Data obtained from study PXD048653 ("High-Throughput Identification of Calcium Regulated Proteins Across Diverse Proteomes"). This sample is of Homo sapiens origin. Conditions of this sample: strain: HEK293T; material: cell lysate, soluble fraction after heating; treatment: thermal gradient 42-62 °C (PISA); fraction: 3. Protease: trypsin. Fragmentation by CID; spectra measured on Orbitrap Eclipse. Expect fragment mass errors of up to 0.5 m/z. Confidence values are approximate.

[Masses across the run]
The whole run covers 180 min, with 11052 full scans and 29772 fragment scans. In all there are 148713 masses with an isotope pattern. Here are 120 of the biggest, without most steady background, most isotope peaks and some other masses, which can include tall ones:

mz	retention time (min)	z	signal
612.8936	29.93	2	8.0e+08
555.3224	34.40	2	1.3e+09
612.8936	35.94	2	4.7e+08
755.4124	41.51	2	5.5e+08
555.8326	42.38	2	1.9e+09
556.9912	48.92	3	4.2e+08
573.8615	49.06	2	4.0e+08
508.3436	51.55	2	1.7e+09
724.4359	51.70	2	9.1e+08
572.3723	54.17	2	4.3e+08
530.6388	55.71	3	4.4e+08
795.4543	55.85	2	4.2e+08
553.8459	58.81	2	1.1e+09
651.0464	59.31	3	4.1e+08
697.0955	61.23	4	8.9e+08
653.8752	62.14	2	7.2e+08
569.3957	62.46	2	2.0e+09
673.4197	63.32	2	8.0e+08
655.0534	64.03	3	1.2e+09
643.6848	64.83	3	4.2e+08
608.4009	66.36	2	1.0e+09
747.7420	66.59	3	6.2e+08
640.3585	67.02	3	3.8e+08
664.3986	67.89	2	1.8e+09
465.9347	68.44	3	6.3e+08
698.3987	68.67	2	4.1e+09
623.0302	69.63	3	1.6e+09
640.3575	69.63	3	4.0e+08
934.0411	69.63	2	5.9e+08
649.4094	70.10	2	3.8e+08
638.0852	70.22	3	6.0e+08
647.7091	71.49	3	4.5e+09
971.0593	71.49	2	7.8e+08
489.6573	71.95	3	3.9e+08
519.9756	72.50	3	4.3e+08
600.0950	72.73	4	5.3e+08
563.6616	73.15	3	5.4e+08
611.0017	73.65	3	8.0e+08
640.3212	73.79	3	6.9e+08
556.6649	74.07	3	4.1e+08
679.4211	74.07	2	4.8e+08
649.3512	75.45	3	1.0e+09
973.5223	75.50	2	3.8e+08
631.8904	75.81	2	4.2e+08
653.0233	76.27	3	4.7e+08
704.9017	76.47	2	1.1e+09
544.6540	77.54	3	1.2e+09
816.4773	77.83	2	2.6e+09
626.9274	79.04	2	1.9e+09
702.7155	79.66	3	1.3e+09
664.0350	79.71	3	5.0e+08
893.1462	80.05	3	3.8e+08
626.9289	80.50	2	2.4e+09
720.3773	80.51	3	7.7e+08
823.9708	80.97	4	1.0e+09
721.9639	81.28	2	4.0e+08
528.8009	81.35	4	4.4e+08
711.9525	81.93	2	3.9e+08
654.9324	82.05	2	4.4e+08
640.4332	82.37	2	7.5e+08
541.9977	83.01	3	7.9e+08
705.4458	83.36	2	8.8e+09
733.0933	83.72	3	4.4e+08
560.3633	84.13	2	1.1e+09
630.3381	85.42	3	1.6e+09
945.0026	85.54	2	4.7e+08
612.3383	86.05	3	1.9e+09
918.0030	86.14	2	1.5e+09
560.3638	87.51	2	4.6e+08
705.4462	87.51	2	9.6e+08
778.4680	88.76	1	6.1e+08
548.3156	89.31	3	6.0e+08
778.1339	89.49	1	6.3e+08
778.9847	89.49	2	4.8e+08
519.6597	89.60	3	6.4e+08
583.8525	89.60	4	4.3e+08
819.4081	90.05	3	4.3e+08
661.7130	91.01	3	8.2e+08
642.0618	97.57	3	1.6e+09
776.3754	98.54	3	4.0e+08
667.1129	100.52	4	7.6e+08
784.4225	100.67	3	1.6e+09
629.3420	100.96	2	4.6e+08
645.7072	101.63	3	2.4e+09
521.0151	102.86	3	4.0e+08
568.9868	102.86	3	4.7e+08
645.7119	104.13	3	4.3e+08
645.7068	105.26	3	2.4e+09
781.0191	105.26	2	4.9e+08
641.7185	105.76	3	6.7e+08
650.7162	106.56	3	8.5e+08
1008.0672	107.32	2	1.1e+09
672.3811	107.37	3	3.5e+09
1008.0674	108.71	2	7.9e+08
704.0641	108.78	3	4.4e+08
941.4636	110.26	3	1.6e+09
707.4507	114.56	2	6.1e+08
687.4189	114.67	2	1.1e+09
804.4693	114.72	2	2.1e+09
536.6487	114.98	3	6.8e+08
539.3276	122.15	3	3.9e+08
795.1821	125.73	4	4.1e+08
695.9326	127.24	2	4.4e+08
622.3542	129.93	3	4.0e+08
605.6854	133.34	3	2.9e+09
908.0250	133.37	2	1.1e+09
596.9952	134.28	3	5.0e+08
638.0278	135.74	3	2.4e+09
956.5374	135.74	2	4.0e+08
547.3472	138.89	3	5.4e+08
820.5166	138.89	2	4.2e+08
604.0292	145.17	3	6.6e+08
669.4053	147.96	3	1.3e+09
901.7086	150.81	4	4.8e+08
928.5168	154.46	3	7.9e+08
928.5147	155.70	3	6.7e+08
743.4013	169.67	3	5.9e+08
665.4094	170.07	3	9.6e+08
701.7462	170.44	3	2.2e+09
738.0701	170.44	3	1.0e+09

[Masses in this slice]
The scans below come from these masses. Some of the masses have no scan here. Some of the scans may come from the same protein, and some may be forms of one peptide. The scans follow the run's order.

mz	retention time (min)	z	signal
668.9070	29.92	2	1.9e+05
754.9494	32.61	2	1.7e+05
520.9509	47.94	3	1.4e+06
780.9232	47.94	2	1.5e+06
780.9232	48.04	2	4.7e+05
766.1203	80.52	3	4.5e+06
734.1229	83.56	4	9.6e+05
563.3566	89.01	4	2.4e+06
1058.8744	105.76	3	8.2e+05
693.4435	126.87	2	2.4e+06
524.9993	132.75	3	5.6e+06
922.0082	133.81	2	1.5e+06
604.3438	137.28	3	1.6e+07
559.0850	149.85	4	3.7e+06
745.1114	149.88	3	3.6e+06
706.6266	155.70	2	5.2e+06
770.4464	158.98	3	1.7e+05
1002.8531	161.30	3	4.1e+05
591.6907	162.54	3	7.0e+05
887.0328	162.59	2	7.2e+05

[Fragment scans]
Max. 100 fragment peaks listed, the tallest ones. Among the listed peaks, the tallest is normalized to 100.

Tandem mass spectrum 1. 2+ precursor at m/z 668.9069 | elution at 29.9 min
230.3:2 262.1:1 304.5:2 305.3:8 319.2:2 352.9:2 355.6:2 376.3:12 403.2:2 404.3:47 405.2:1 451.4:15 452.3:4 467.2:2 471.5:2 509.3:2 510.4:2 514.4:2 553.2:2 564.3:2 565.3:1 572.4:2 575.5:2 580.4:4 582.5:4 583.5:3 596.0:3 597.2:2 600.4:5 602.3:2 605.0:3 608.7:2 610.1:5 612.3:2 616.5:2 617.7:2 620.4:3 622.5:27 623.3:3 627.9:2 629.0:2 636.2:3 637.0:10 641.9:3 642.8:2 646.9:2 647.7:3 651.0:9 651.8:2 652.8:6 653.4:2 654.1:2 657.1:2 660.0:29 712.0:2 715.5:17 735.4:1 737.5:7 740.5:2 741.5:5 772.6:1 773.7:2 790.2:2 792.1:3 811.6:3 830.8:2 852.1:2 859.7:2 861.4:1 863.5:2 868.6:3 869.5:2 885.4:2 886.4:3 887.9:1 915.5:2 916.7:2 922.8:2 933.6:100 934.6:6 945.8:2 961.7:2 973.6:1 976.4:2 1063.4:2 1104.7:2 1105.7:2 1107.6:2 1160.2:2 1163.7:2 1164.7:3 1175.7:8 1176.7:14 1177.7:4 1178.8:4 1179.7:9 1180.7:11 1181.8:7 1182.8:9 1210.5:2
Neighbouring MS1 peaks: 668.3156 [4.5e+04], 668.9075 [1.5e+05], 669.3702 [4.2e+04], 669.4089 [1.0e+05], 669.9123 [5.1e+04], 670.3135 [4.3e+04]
Top candidate: [TMTpro]-VPVDGNK[TMTpro] (confidence 95%)
Ion assignments:
y1 451.4
y3 622.5
y4 737.5
y6 933.6
b1 404.3
b3 600.4
b4 715.5
y6-18 915.5
b3-18 582.5
b6-18 868.6
a1 376.3
a3 572.4
parent-18^2 660.0
b1 isotope 405.2
y1 isotope 452.3
y3 isotope 623.3
y6-18 isotope 916.7
y6 isotope 934.6

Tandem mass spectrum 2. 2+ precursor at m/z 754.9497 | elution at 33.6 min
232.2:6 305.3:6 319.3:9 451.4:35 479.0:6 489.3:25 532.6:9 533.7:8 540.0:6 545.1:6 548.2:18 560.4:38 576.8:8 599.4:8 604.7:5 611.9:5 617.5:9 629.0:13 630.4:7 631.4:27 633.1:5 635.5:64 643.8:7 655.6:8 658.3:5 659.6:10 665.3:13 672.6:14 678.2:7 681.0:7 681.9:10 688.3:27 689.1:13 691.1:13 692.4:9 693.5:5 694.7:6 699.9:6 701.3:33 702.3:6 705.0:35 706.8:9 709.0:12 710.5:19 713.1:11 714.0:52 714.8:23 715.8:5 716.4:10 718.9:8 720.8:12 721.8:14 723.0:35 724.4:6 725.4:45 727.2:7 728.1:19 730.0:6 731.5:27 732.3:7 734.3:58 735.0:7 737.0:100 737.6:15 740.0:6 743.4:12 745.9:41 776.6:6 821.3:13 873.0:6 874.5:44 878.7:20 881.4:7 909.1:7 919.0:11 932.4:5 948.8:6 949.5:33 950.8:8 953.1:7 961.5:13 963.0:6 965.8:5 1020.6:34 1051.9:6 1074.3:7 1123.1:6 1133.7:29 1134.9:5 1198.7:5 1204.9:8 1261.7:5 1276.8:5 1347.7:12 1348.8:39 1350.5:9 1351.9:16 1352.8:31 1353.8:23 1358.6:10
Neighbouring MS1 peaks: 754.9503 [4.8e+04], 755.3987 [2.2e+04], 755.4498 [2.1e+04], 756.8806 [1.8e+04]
Top candidate: [TMTpro]-ALAAGADSPK[TMTpro] (confidence 99%)
Ion assignments:
y1 451.4
y3 635.5
y5 821.3
y7 949.5
y8 1020.6
y9 1133.7
b2 489.3
b3 560.4
b4 631.4
b7 874.5
b8 961.5
y7-17 932.4
a6 731.5
parent-18^2 745.9
y9 isotope 1134.9

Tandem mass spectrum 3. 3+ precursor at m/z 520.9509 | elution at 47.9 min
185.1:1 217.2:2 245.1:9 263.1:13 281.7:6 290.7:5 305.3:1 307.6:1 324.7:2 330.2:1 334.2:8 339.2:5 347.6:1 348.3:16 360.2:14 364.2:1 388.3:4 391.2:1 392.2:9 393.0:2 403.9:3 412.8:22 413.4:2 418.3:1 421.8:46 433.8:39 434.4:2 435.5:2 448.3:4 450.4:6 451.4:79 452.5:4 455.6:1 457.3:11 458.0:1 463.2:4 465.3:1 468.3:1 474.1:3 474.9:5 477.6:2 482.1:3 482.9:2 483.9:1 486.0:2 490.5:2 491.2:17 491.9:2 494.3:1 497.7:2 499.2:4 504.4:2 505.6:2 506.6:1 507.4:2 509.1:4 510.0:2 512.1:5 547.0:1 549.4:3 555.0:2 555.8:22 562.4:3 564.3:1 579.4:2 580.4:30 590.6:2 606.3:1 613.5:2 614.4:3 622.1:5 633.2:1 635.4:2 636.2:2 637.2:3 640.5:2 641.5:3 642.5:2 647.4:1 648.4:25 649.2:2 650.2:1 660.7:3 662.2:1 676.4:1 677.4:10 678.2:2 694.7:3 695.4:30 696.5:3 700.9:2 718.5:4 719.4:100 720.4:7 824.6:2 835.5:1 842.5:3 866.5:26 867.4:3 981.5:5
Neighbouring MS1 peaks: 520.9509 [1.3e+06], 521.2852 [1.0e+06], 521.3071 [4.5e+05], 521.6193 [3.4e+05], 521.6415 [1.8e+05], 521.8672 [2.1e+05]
Top candidate: [TMTpro]-EDVAFDEK[TMTpro] (confidence 99%)
Ion assignments:
y1 451.4
y2 580.4
y2^2 290.7
y3 695.4
y3^2 348.3
y4 842.5
y4^2 421.8
y5^2 457.3
b2 549.4
b3 648.4
b4 719.4
b4^2 360.2
b5 866.5
b5^2 433.8
b6 981.5
b6^2 491.2
y2-18 562.4
y3-18 677.4
y4-18^2 412.8
y1 isotope 452.5
b3 isotope 649.2
y3-18 isotope 678.2
y3 isotope 696.5
b4 isotope 720.4
b5 isotope 867.4

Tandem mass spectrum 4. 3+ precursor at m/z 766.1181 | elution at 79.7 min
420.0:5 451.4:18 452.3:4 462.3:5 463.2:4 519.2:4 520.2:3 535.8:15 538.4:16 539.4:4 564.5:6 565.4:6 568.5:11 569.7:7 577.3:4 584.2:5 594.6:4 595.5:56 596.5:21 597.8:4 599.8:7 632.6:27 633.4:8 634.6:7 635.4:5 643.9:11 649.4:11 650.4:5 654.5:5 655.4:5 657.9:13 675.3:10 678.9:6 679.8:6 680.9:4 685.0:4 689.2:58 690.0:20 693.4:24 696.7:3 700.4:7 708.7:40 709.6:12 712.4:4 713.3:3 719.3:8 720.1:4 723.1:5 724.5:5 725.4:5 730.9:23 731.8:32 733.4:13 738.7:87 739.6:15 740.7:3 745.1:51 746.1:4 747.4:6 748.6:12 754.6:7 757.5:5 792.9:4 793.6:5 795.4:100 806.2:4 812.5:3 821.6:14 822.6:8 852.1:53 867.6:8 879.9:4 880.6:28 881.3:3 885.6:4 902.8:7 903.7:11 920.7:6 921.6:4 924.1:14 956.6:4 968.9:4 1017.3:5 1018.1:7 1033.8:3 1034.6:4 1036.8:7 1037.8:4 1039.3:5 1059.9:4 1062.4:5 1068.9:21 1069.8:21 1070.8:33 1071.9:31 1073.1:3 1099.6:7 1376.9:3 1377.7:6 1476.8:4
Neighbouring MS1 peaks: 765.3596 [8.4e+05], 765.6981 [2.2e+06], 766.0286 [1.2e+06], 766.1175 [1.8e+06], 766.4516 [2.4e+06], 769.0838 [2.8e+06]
Top candidate: [TMTpro]-ISREESEQIVLIGSK[TMTpro] (confidence 99%)
Ion assignments:
y1 451.4
y2 538.4
y3 595.5
y5 821.6
y6 920.7
y7 1033.8
b7^2 568.5
b8^2 632.6
b9 1376.9
b10^2 738.7
b11^2 795.4
y6-17 903.7
y11-18^2 745.1
b9^2 or y10^2 689.2
y1 isotope 452.3
y2 isotope 539.4
y3 isotope 596.5
y5 isotope 822.6
y6 isotope 921.6

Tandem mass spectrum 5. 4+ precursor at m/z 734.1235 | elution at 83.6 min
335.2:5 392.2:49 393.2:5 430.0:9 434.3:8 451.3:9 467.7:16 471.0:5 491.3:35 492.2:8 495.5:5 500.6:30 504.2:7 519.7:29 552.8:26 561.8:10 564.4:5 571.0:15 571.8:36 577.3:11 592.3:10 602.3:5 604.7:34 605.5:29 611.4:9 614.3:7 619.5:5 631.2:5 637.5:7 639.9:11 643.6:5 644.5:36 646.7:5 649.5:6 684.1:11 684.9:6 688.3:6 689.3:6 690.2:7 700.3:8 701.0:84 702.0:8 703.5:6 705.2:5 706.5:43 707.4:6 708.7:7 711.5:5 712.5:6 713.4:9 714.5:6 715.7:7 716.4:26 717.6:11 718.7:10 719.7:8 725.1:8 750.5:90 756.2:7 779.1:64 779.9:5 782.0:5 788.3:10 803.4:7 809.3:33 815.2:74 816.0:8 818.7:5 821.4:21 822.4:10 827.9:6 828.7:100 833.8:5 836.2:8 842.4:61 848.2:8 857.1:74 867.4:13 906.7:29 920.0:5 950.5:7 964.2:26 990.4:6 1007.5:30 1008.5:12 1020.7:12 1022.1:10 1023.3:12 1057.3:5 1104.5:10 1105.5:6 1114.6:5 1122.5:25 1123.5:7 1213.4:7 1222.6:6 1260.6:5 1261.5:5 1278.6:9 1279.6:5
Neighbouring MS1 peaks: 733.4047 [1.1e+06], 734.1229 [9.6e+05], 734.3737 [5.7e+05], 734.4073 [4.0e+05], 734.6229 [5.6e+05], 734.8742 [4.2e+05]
Top candidate: [TMTpro]-NK[TMTpro]C[Carbamidomethyl]EFLVGVGVDGEDNTVGC[Carbamidomethyl]R (confidence 99%)
Ion assignments:
y2 335.2
y3 392.2
y4 491.3
y5 592.3
y6 706.5
y7 821.4
y8 950.5
y9 1007.5
y9^2 504.2
y10 1122.5
y10^2 561.8
y11^2 611.4
y12 1278.6
y12^2 639.9
b4^2 571.0
b5^2 644.5
b6^2 701.0
b7^2 750.5
b8^2 779.1
b9^2 828.7
b10^2 857.1
b11^2 906.7
b12^2 964.2
b14^2 1057.3
b15^2 1114.6
y6-18 688.3
y7-18 803.4
y9-17 990.4
y10-18 1104.5
y10-18^2 552.8
y12-18 1260.6
b10-18^2 848.2
y3 isotope 393.2
y4 isotope 492.2
y6 isotope 707.4
y7 isotope 822.4
y9 isotope 1008.5
y10 isotope 1123.5
y12 isotope 1279.6

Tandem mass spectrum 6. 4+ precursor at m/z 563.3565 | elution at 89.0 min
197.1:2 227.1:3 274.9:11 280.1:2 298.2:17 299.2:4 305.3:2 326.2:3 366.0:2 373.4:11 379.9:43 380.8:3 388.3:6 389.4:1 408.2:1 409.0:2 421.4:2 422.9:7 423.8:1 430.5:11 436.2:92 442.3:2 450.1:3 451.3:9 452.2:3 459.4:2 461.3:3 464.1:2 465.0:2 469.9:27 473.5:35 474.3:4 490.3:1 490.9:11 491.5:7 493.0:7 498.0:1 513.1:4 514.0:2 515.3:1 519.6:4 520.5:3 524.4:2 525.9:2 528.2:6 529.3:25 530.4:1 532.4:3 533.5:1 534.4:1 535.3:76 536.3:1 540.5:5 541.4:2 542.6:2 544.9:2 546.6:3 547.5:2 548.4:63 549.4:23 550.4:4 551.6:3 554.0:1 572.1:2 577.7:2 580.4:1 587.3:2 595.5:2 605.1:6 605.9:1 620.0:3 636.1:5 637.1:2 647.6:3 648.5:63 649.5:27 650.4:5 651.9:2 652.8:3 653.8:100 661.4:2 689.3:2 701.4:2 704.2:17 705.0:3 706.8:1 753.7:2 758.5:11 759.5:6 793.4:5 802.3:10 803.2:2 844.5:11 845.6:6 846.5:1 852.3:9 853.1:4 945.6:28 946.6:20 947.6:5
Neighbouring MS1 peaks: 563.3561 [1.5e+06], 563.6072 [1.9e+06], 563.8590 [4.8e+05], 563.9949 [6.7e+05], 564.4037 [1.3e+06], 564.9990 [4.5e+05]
Top candidate: [TMTpro]-MLVPVTPEVK[TMTpro]PK[TMTpro] (confidence 99%)
Ion assignments:
y1 451.3
y2 548.4
y2^2 274.9
y3^2 490.9
y6^2 653.8
y7^2 704.2
y7^3 469.9
y8^2 753.7
y9^2 802.3
y9^3 535.3
b3 648.5
b4^2 373.4
b5 844.5
b6 945.6
b6^2 473.5
b10^2 852.3
b1 or y6^3 436.2
y1 isotope 452.2
b3 isotope 649.5
b5 isotope 845.6
b6 isotope 946.6

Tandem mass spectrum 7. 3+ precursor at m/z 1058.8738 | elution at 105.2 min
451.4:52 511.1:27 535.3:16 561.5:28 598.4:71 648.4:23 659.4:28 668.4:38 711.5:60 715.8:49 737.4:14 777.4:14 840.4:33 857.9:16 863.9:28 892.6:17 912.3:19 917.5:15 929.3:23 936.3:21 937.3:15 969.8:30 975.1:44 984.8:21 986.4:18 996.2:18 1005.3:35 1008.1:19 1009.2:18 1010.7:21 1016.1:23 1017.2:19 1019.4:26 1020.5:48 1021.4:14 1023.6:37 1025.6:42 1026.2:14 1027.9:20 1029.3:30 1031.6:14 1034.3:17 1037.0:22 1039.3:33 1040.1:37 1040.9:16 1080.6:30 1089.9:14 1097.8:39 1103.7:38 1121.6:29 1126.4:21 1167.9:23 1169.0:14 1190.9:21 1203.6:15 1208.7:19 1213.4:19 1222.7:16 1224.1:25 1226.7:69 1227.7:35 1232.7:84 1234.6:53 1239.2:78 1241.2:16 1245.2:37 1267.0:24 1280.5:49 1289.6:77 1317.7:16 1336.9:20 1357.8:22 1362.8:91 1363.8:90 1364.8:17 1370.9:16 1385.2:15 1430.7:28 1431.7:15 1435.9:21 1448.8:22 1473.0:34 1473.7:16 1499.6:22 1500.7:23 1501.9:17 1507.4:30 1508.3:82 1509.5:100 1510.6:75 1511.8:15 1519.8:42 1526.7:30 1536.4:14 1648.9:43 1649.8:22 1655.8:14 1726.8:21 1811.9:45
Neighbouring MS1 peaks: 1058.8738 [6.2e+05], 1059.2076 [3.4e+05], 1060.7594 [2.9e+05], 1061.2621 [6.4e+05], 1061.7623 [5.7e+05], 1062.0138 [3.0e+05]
Top candidate: [TMTpro]-TNGAENETLTLAEYHEQEEIFK[TMTpro] (confidence 99%)
Ion assignments:
y1 451.4
y2 598.4
y3 711.5
y4 840.4
y5 969.8
y6 1097.8
y7 1226.7
y9 1526.7
y10 1655.8
y11 1726.8
y11^2 863.9
y21^2 1385.2
b4 648.4
b5 777.4
b7 1020.5
b8 1121.6
b9 1234.6
b11 1448.8
b12 1519.8
b13 1648.9
b14 1811.9
b15^2 975.1
b17^2 1103.7
b19^2 1232.7
b20^2 1289.6
b21^2 1362.8
y7-18 1208.7
b10-18 1317.7
b11-18 1430.7
b7 isotope 1021.4
y7 isotope 1227.7
b11-18 isotope 1431.7
b13 isotope 1649.8

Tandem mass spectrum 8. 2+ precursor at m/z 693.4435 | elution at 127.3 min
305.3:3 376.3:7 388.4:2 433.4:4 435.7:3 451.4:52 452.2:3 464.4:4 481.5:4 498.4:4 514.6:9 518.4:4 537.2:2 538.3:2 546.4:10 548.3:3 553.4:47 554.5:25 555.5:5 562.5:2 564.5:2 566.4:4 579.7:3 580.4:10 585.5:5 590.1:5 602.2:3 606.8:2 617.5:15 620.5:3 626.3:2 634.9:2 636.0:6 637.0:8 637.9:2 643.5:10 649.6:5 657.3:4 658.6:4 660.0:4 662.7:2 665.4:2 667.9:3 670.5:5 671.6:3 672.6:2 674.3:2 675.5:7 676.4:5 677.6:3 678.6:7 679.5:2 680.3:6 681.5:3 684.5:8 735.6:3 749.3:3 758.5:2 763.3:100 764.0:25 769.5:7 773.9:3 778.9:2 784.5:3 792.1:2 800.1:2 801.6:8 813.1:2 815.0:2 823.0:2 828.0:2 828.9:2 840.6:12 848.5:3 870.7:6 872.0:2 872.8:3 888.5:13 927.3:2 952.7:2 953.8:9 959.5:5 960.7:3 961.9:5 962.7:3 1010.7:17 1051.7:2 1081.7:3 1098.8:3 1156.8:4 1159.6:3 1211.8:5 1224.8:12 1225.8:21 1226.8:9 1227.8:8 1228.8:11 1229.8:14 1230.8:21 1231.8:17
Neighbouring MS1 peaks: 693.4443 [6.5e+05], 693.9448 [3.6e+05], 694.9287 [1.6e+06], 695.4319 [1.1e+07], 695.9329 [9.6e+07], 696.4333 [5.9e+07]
Top candidate: [TMTpro]-AGLAALSPLLR (confidence 99%)
Ion assignments:
y4 498.4
y5 585.5
y7 769.5
y8 840.6
y9 953.8
y10 1010.7
b2 433.4
b3 546.4
b4 617.5
b6 801.6
b7 888.5
b9 1098.8
b10 1211.8
y6-17 681.5
b5-18 670.5
a3 518.4
parent-18^2 684.5
b5-18 isotope 671.6

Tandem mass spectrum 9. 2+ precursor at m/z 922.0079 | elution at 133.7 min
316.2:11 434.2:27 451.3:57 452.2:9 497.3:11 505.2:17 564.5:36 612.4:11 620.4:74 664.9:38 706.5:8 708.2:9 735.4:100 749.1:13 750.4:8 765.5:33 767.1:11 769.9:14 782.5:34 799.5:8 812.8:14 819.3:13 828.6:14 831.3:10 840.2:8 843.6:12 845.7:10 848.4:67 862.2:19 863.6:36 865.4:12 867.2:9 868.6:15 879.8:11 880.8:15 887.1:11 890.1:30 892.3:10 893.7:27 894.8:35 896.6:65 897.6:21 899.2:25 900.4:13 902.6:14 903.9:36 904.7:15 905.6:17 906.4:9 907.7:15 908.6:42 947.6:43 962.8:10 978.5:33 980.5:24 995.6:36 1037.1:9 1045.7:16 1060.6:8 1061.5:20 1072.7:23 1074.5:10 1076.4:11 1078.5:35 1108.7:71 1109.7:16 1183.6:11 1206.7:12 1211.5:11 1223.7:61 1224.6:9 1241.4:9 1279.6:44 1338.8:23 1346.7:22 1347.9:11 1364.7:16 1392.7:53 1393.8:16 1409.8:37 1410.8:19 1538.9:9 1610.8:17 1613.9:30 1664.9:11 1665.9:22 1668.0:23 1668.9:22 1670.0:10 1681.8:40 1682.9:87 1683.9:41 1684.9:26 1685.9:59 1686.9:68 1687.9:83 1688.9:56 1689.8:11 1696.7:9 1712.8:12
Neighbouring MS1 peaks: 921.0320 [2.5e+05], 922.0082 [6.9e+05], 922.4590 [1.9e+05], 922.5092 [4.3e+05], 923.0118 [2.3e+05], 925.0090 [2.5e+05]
Top candidate: [TMTpro]-EADDIVNW[Dioxidation]LK[TMTpro] (confidence 90%)
Ion assignments:
y1 451.3
y2 564.5
y3 782.5
y4 896.6
y5 995.6
y6 1108.7
y7 1223.7
y7^2 612.4
y8 1338.8
y9 1409.8
b2 505.2
b3 620.4
b4 735.4
b5 848.4
b6 947.6
b7 1061.5
b8 1279.6
b9 1392.7
y3-17 765.5
y7-17 1206.7
y1 isotope 452.2
y4 isotope 897.6
y6 isotope 1109.7
y7 isotope 1224.6
b9 isotope 1393.8
y9 isotope 1410.8

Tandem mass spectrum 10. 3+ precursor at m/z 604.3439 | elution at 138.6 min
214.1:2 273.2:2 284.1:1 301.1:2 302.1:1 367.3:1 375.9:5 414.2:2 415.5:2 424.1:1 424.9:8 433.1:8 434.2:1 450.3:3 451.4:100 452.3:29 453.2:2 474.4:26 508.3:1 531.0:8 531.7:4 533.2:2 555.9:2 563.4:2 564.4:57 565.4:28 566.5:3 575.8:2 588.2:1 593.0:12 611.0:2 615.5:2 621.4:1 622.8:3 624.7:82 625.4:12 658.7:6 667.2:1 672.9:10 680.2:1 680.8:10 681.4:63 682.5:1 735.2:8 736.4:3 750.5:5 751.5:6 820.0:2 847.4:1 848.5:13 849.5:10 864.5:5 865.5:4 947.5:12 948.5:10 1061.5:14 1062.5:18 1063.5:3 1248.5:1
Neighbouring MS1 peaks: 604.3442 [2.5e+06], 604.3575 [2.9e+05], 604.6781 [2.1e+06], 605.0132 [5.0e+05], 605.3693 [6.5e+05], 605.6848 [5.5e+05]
Relative to scan 9, the neutral mass is about 31.99 Da lighter. Shared peaks include that scan's b5, b6, b7, y1 and y2. Shifted by that mass: scan 9's y3 to 750.5, y4 to 864.5.
Top candidate: [TMTpro]-EADDIVNWLK[TMTpro] (confidence 99%)
Ion assignments:
y1 451.4
y2 564.4
y3 750.5
y3^2 375.9
y4 864.5
y4^2 433.1
b5 848.5
b5^2 424.9
b6 947.5
b6^2 474.4
b7 1061.5
b8^2 624.7
y1 isotope 452.3
y2 isotope 565.4

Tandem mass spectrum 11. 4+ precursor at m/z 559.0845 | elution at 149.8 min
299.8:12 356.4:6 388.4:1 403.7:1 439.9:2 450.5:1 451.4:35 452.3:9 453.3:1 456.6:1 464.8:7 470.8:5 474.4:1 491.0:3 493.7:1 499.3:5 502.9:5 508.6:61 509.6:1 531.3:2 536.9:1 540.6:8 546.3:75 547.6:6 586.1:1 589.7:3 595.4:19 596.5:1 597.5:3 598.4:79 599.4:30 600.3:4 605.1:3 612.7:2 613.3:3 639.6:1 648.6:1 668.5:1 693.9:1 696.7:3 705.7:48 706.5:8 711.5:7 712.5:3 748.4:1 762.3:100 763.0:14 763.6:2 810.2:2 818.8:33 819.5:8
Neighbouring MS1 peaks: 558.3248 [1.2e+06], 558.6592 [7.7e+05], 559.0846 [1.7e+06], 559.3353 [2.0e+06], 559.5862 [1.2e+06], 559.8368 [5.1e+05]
Top candidate: [TMTpro]-LHLPIGDSASNLLFK[TMTpro] (confidence 99%)
Ion assignments:
y1 451.4
y2 598.4
y2^2 299.8
y3 711.5
y3^2 356.4
b9^2 605.1
b11^2 705.7
b12^2 762.3
b13^2 818.8
y1 isotope 452.3
y2 isotope 599.4
y3 isotope 712.5

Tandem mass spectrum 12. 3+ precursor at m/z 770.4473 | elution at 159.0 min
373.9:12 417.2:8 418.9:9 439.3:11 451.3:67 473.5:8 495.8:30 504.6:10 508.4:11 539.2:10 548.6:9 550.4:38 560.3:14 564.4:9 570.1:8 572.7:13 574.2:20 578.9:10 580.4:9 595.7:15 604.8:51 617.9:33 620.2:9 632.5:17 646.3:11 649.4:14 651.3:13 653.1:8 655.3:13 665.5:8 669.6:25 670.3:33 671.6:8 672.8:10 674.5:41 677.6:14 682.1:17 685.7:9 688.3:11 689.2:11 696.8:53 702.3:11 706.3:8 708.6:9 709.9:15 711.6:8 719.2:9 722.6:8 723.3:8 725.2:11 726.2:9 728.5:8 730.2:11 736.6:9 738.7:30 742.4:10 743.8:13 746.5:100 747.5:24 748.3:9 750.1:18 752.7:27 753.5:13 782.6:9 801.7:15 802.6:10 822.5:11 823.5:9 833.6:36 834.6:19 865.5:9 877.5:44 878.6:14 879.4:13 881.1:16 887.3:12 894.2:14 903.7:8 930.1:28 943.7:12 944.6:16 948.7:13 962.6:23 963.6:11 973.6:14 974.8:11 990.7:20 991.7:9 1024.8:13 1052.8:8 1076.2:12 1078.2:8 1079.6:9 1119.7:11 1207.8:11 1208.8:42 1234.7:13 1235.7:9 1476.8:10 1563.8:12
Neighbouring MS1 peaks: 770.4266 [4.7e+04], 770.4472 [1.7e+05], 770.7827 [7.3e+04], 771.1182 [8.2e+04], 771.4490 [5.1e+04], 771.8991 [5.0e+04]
Top candidate: [TMTpro]-C[Carbamidomethyl]SVLLLEDIESPVVK[TMTpro] (confidence 99%)
Ion assignments:
y1 451.3
y2 550.4
y3 649.4
y4 746.5
y5 833.6
y6 962.6
b3 651.3
b5 877.5
b6 990.7
b6^2 495.8
b7 1119.7
b7^2 560.3
b8 1234.7
b8^2 617.9
b9^2 674.5
b10 1476.8
b11 1563.8
b11^2 782.6
b14^2 930.1
y4-18 728.5
y6-18 944.6
b9-18^2 665.5
y4 isotope 747.5
y5 isotope 834.6
b5 isotope 878.6
y6 isotope 963.6
b6 isotope 991.7
b8 isotope 1235.7

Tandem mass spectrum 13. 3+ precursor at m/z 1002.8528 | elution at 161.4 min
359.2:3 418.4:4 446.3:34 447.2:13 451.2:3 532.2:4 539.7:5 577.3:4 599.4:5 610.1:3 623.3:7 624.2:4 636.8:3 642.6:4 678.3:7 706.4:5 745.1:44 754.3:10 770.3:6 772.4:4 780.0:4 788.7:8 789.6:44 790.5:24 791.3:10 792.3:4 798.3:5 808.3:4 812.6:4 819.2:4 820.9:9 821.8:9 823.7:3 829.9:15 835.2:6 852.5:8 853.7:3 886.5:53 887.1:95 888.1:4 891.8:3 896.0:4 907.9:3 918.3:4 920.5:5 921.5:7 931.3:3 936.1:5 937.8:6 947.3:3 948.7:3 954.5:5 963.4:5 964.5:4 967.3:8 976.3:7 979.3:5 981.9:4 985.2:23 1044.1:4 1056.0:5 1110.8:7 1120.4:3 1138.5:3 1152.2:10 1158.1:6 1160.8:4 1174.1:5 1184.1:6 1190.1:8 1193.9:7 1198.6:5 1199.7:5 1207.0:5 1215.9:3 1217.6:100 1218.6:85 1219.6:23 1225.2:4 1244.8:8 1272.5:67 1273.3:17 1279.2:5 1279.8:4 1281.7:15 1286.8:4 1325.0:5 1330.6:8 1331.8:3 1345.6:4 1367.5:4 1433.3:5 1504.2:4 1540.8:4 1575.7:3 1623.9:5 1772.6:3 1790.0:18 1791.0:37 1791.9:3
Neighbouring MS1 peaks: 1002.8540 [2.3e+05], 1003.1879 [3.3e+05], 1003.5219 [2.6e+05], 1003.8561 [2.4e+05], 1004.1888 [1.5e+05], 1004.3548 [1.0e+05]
Top candidate: [TMTpro]-LNGTVPC[Carbamidomethyl]LLDTSTIPAEELTMSPSR (confidence 99%)
Ion assignments:
y3 359.2
y4 446.3
y5 577.3
y6 678.3
y8 920.5
y10 1120.4
y11 1217.6
y12 1330.6
b1 418.4
b2 532.2
b5 789.6
b6 886.5
b11^2 745.1
b12 1575.7
b14 1790.0
b17^2 1044.1
b5-17 772.4
b13-18^2 829.9
b21-18^2 or b9 1272.5
y4 isotope 447.2
b5 isotope 790.5
y11 isotope 1218.6
y12 isotope 1331.8

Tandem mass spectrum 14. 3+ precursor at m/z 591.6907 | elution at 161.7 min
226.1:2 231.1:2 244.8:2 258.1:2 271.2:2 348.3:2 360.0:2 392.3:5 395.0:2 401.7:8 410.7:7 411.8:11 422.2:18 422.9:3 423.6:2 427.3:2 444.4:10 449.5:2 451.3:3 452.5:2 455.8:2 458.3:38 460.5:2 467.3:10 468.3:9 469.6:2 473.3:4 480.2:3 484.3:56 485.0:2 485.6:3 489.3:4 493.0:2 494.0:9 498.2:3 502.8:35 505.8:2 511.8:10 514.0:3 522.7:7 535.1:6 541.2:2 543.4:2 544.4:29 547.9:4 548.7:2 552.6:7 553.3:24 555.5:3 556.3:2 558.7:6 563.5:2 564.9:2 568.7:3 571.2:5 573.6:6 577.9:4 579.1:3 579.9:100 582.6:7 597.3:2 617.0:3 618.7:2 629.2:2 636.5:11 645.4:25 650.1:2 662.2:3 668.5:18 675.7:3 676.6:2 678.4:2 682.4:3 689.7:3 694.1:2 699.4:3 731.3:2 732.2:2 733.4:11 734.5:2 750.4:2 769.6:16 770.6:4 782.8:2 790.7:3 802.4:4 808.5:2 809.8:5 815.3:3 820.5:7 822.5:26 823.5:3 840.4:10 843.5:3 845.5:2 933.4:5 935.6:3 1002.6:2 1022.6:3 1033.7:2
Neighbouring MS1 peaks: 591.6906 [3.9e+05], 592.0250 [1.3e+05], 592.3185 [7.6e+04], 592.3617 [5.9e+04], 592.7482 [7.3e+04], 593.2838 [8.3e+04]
Top candidate: [TMTpro]-SPPFSLATALPVLR (confidence 99%)
Ion assignments:
y4 484.3
y6 668.5
y7 769.6
y8 840.4
b1 392.3
b2 489.3
b4 733.4
b5 820.5
b7^2 502.8
b8^2 553.3
b10^2 645.4
y2-17 271.2
y8-18 822.5
y8-18^2 411.8
y10-18^2 511.8
b5-18 802.4
b7-18^2 494.0
b8-18^2 544.4
b9-18^2 579.9
b10-18^2 636.5
y4-17 or b6^2 467.3
b4 isotope 734.5
y7 isotope 770.6
y8-18 isotope 823.5

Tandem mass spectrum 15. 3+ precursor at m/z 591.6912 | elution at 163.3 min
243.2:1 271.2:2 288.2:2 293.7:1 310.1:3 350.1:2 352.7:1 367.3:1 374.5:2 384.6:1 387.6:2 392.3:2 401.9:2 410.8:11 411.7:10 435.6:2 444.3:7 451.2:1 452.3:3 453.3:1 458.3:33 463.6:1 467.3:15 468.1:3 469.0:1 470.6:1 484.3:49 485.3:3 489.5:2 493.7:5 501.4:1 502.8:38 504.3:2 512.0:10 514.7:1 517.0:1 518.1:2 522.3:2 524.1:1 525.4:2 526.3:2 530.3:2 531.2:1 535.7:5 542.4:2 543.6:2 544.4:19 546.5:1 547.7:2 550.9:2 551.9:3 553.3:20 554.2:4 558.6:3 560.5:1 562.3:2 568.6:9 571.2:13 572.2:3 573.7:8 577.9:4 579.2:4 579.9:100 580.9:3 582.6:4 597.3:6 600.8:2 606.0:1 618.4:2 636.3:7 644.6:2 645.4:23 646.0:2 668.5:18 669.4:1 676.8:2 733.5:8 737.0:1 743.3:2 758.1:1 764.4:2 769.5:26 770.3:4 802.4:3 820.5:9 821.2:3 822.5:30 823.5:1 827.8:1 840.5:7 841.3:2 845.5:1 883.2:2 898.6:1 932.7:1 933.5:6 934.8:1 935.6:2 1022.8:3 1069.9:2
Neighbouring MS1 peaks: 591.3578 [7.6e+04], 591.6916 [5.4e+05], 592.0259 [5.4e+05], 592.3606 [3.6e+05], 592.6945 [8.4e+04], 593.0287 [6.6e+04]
The same precursor as scan 14, but 2 min later. Shared peaks include scan 14's b5, b7^2, b8^2, b10^2, y4, y6, y7 and y8.
Top candidate: [TMTpro]-SPPFSLATALPVLR (confidence 99%)
Ion assignments:
y2 288.2
y4 484.3
y5 597.3
y6 668.5
y7 769.5
y8 840.5
b1 392.3
b4 733.5
b5 820.5
b5^2 410.8
b6 933.5
b7^2 502.8
b8^2 553.3
b10^2 645.4
y8-18 822.5
y9-18 935.6
y10-18^2 512.0
b8-18^2 544.4
b9-18^2 579.9
y4-17 or b6^2 467.3
y4 isotope 485.3
y6 isotope 669.4
y7 isotope 770.3
y8-18 isotope 823.5
y8 isotope 841.3

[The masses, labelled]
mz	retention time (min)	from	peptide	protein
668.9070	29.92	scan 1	[TMTpro]-VPVDGNK[TMTpro]	CTPS2
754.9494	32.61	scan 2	[TMTpro]-ALAAGADSPK[TMTpro]	TBC1D10B
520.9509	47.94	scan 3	[TMTpro]-EDVAFDEK[TMTpro]	P4HB
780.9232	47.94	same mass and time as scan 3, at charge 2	[TMTpro]-EDVAFDEK[TMTpro]	P4HB
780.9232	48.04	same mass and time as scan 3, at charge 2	[TMTpro]-EDVAFDEK[TMTpro]	P4HB
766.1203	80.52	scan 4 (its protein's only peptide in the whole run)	[TMTpro]-ISREESEQIVLIGSK[TMTpro]	SYK (rests on one peptide)
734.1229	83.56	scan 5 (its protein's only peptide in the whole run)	[TMTpro]-NK[TMTpro]C[Carbamidomethyl]EFLVGVGVDGEDNTVGC[Carbamidomethyl]R	TRMT2A (rests on one peptide)
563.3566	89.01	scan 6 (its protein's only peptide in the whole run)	[TMTpro]-MLVPVTPEVK[TMTpro]PK[TMTpro]	HMGN5 (rests on one peptide)
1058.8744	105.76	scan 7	[TMTpro]-TNGAENETLTLAEYHEQEEIFK[TMTpro]	TLK2 (or a close relative)
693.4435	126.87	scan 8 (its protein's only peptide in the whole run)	[TMTpro]-AGLAALSPLLR	ALDH9A1 (rests on one peptide)
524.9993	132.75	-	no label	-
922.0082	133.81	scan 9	[TMTpro]-EADDIVNW[Dioxidation]LK[TMTpro]	P4HB
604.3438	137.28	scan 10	[TMTpro]-EADDIVNWLK[TMTpro]	P4HB
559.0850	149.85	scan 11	[TMTpro]-LHLPIGDSASNLLFK[TMTpro]	CTPS2
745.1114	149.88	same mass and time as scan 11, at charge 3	[TMTpro]-LHLPIGDSASNLLFK[TMTpro]	CTPS2
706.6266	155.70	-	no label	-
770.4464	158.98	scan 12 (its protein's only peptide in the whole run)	[TMTpro]-C[Carbamidomethyl]SVLLLEDIESPVVK[TMTpro]	PDE11A (rests on one peptide)
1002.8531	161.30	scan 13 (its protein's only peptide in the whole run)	[TMTpro]-LNGTVPC[Carbamidomethyl]LLDTSTIPAEELTMSPSR	STRADA (rests on one peptide)
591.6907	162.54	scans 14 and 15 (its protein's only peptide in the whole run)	[TMTpro]-SPPFSLATALPVLR	UBXN2A (rests on one peptide)
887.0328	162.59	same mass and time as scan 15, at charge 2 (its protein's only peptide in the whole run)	[TMTpro]-SPPFSLATALPVLR	UBXN2A (rests on one peptide)

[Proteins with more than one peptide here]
- Scans 1 and 11: 2 peptides of CTP synthase 2 (CTPS2, Q9NRF8). These scans cover residues 131-137 and 270-284 of its 586 residues.
- Scans 3, 9 and 10: 2 peptides of Protein disulfide-isomerase (P4HB, P07237). These scans cover residues 121-130 and 378-385 of its 508 residues.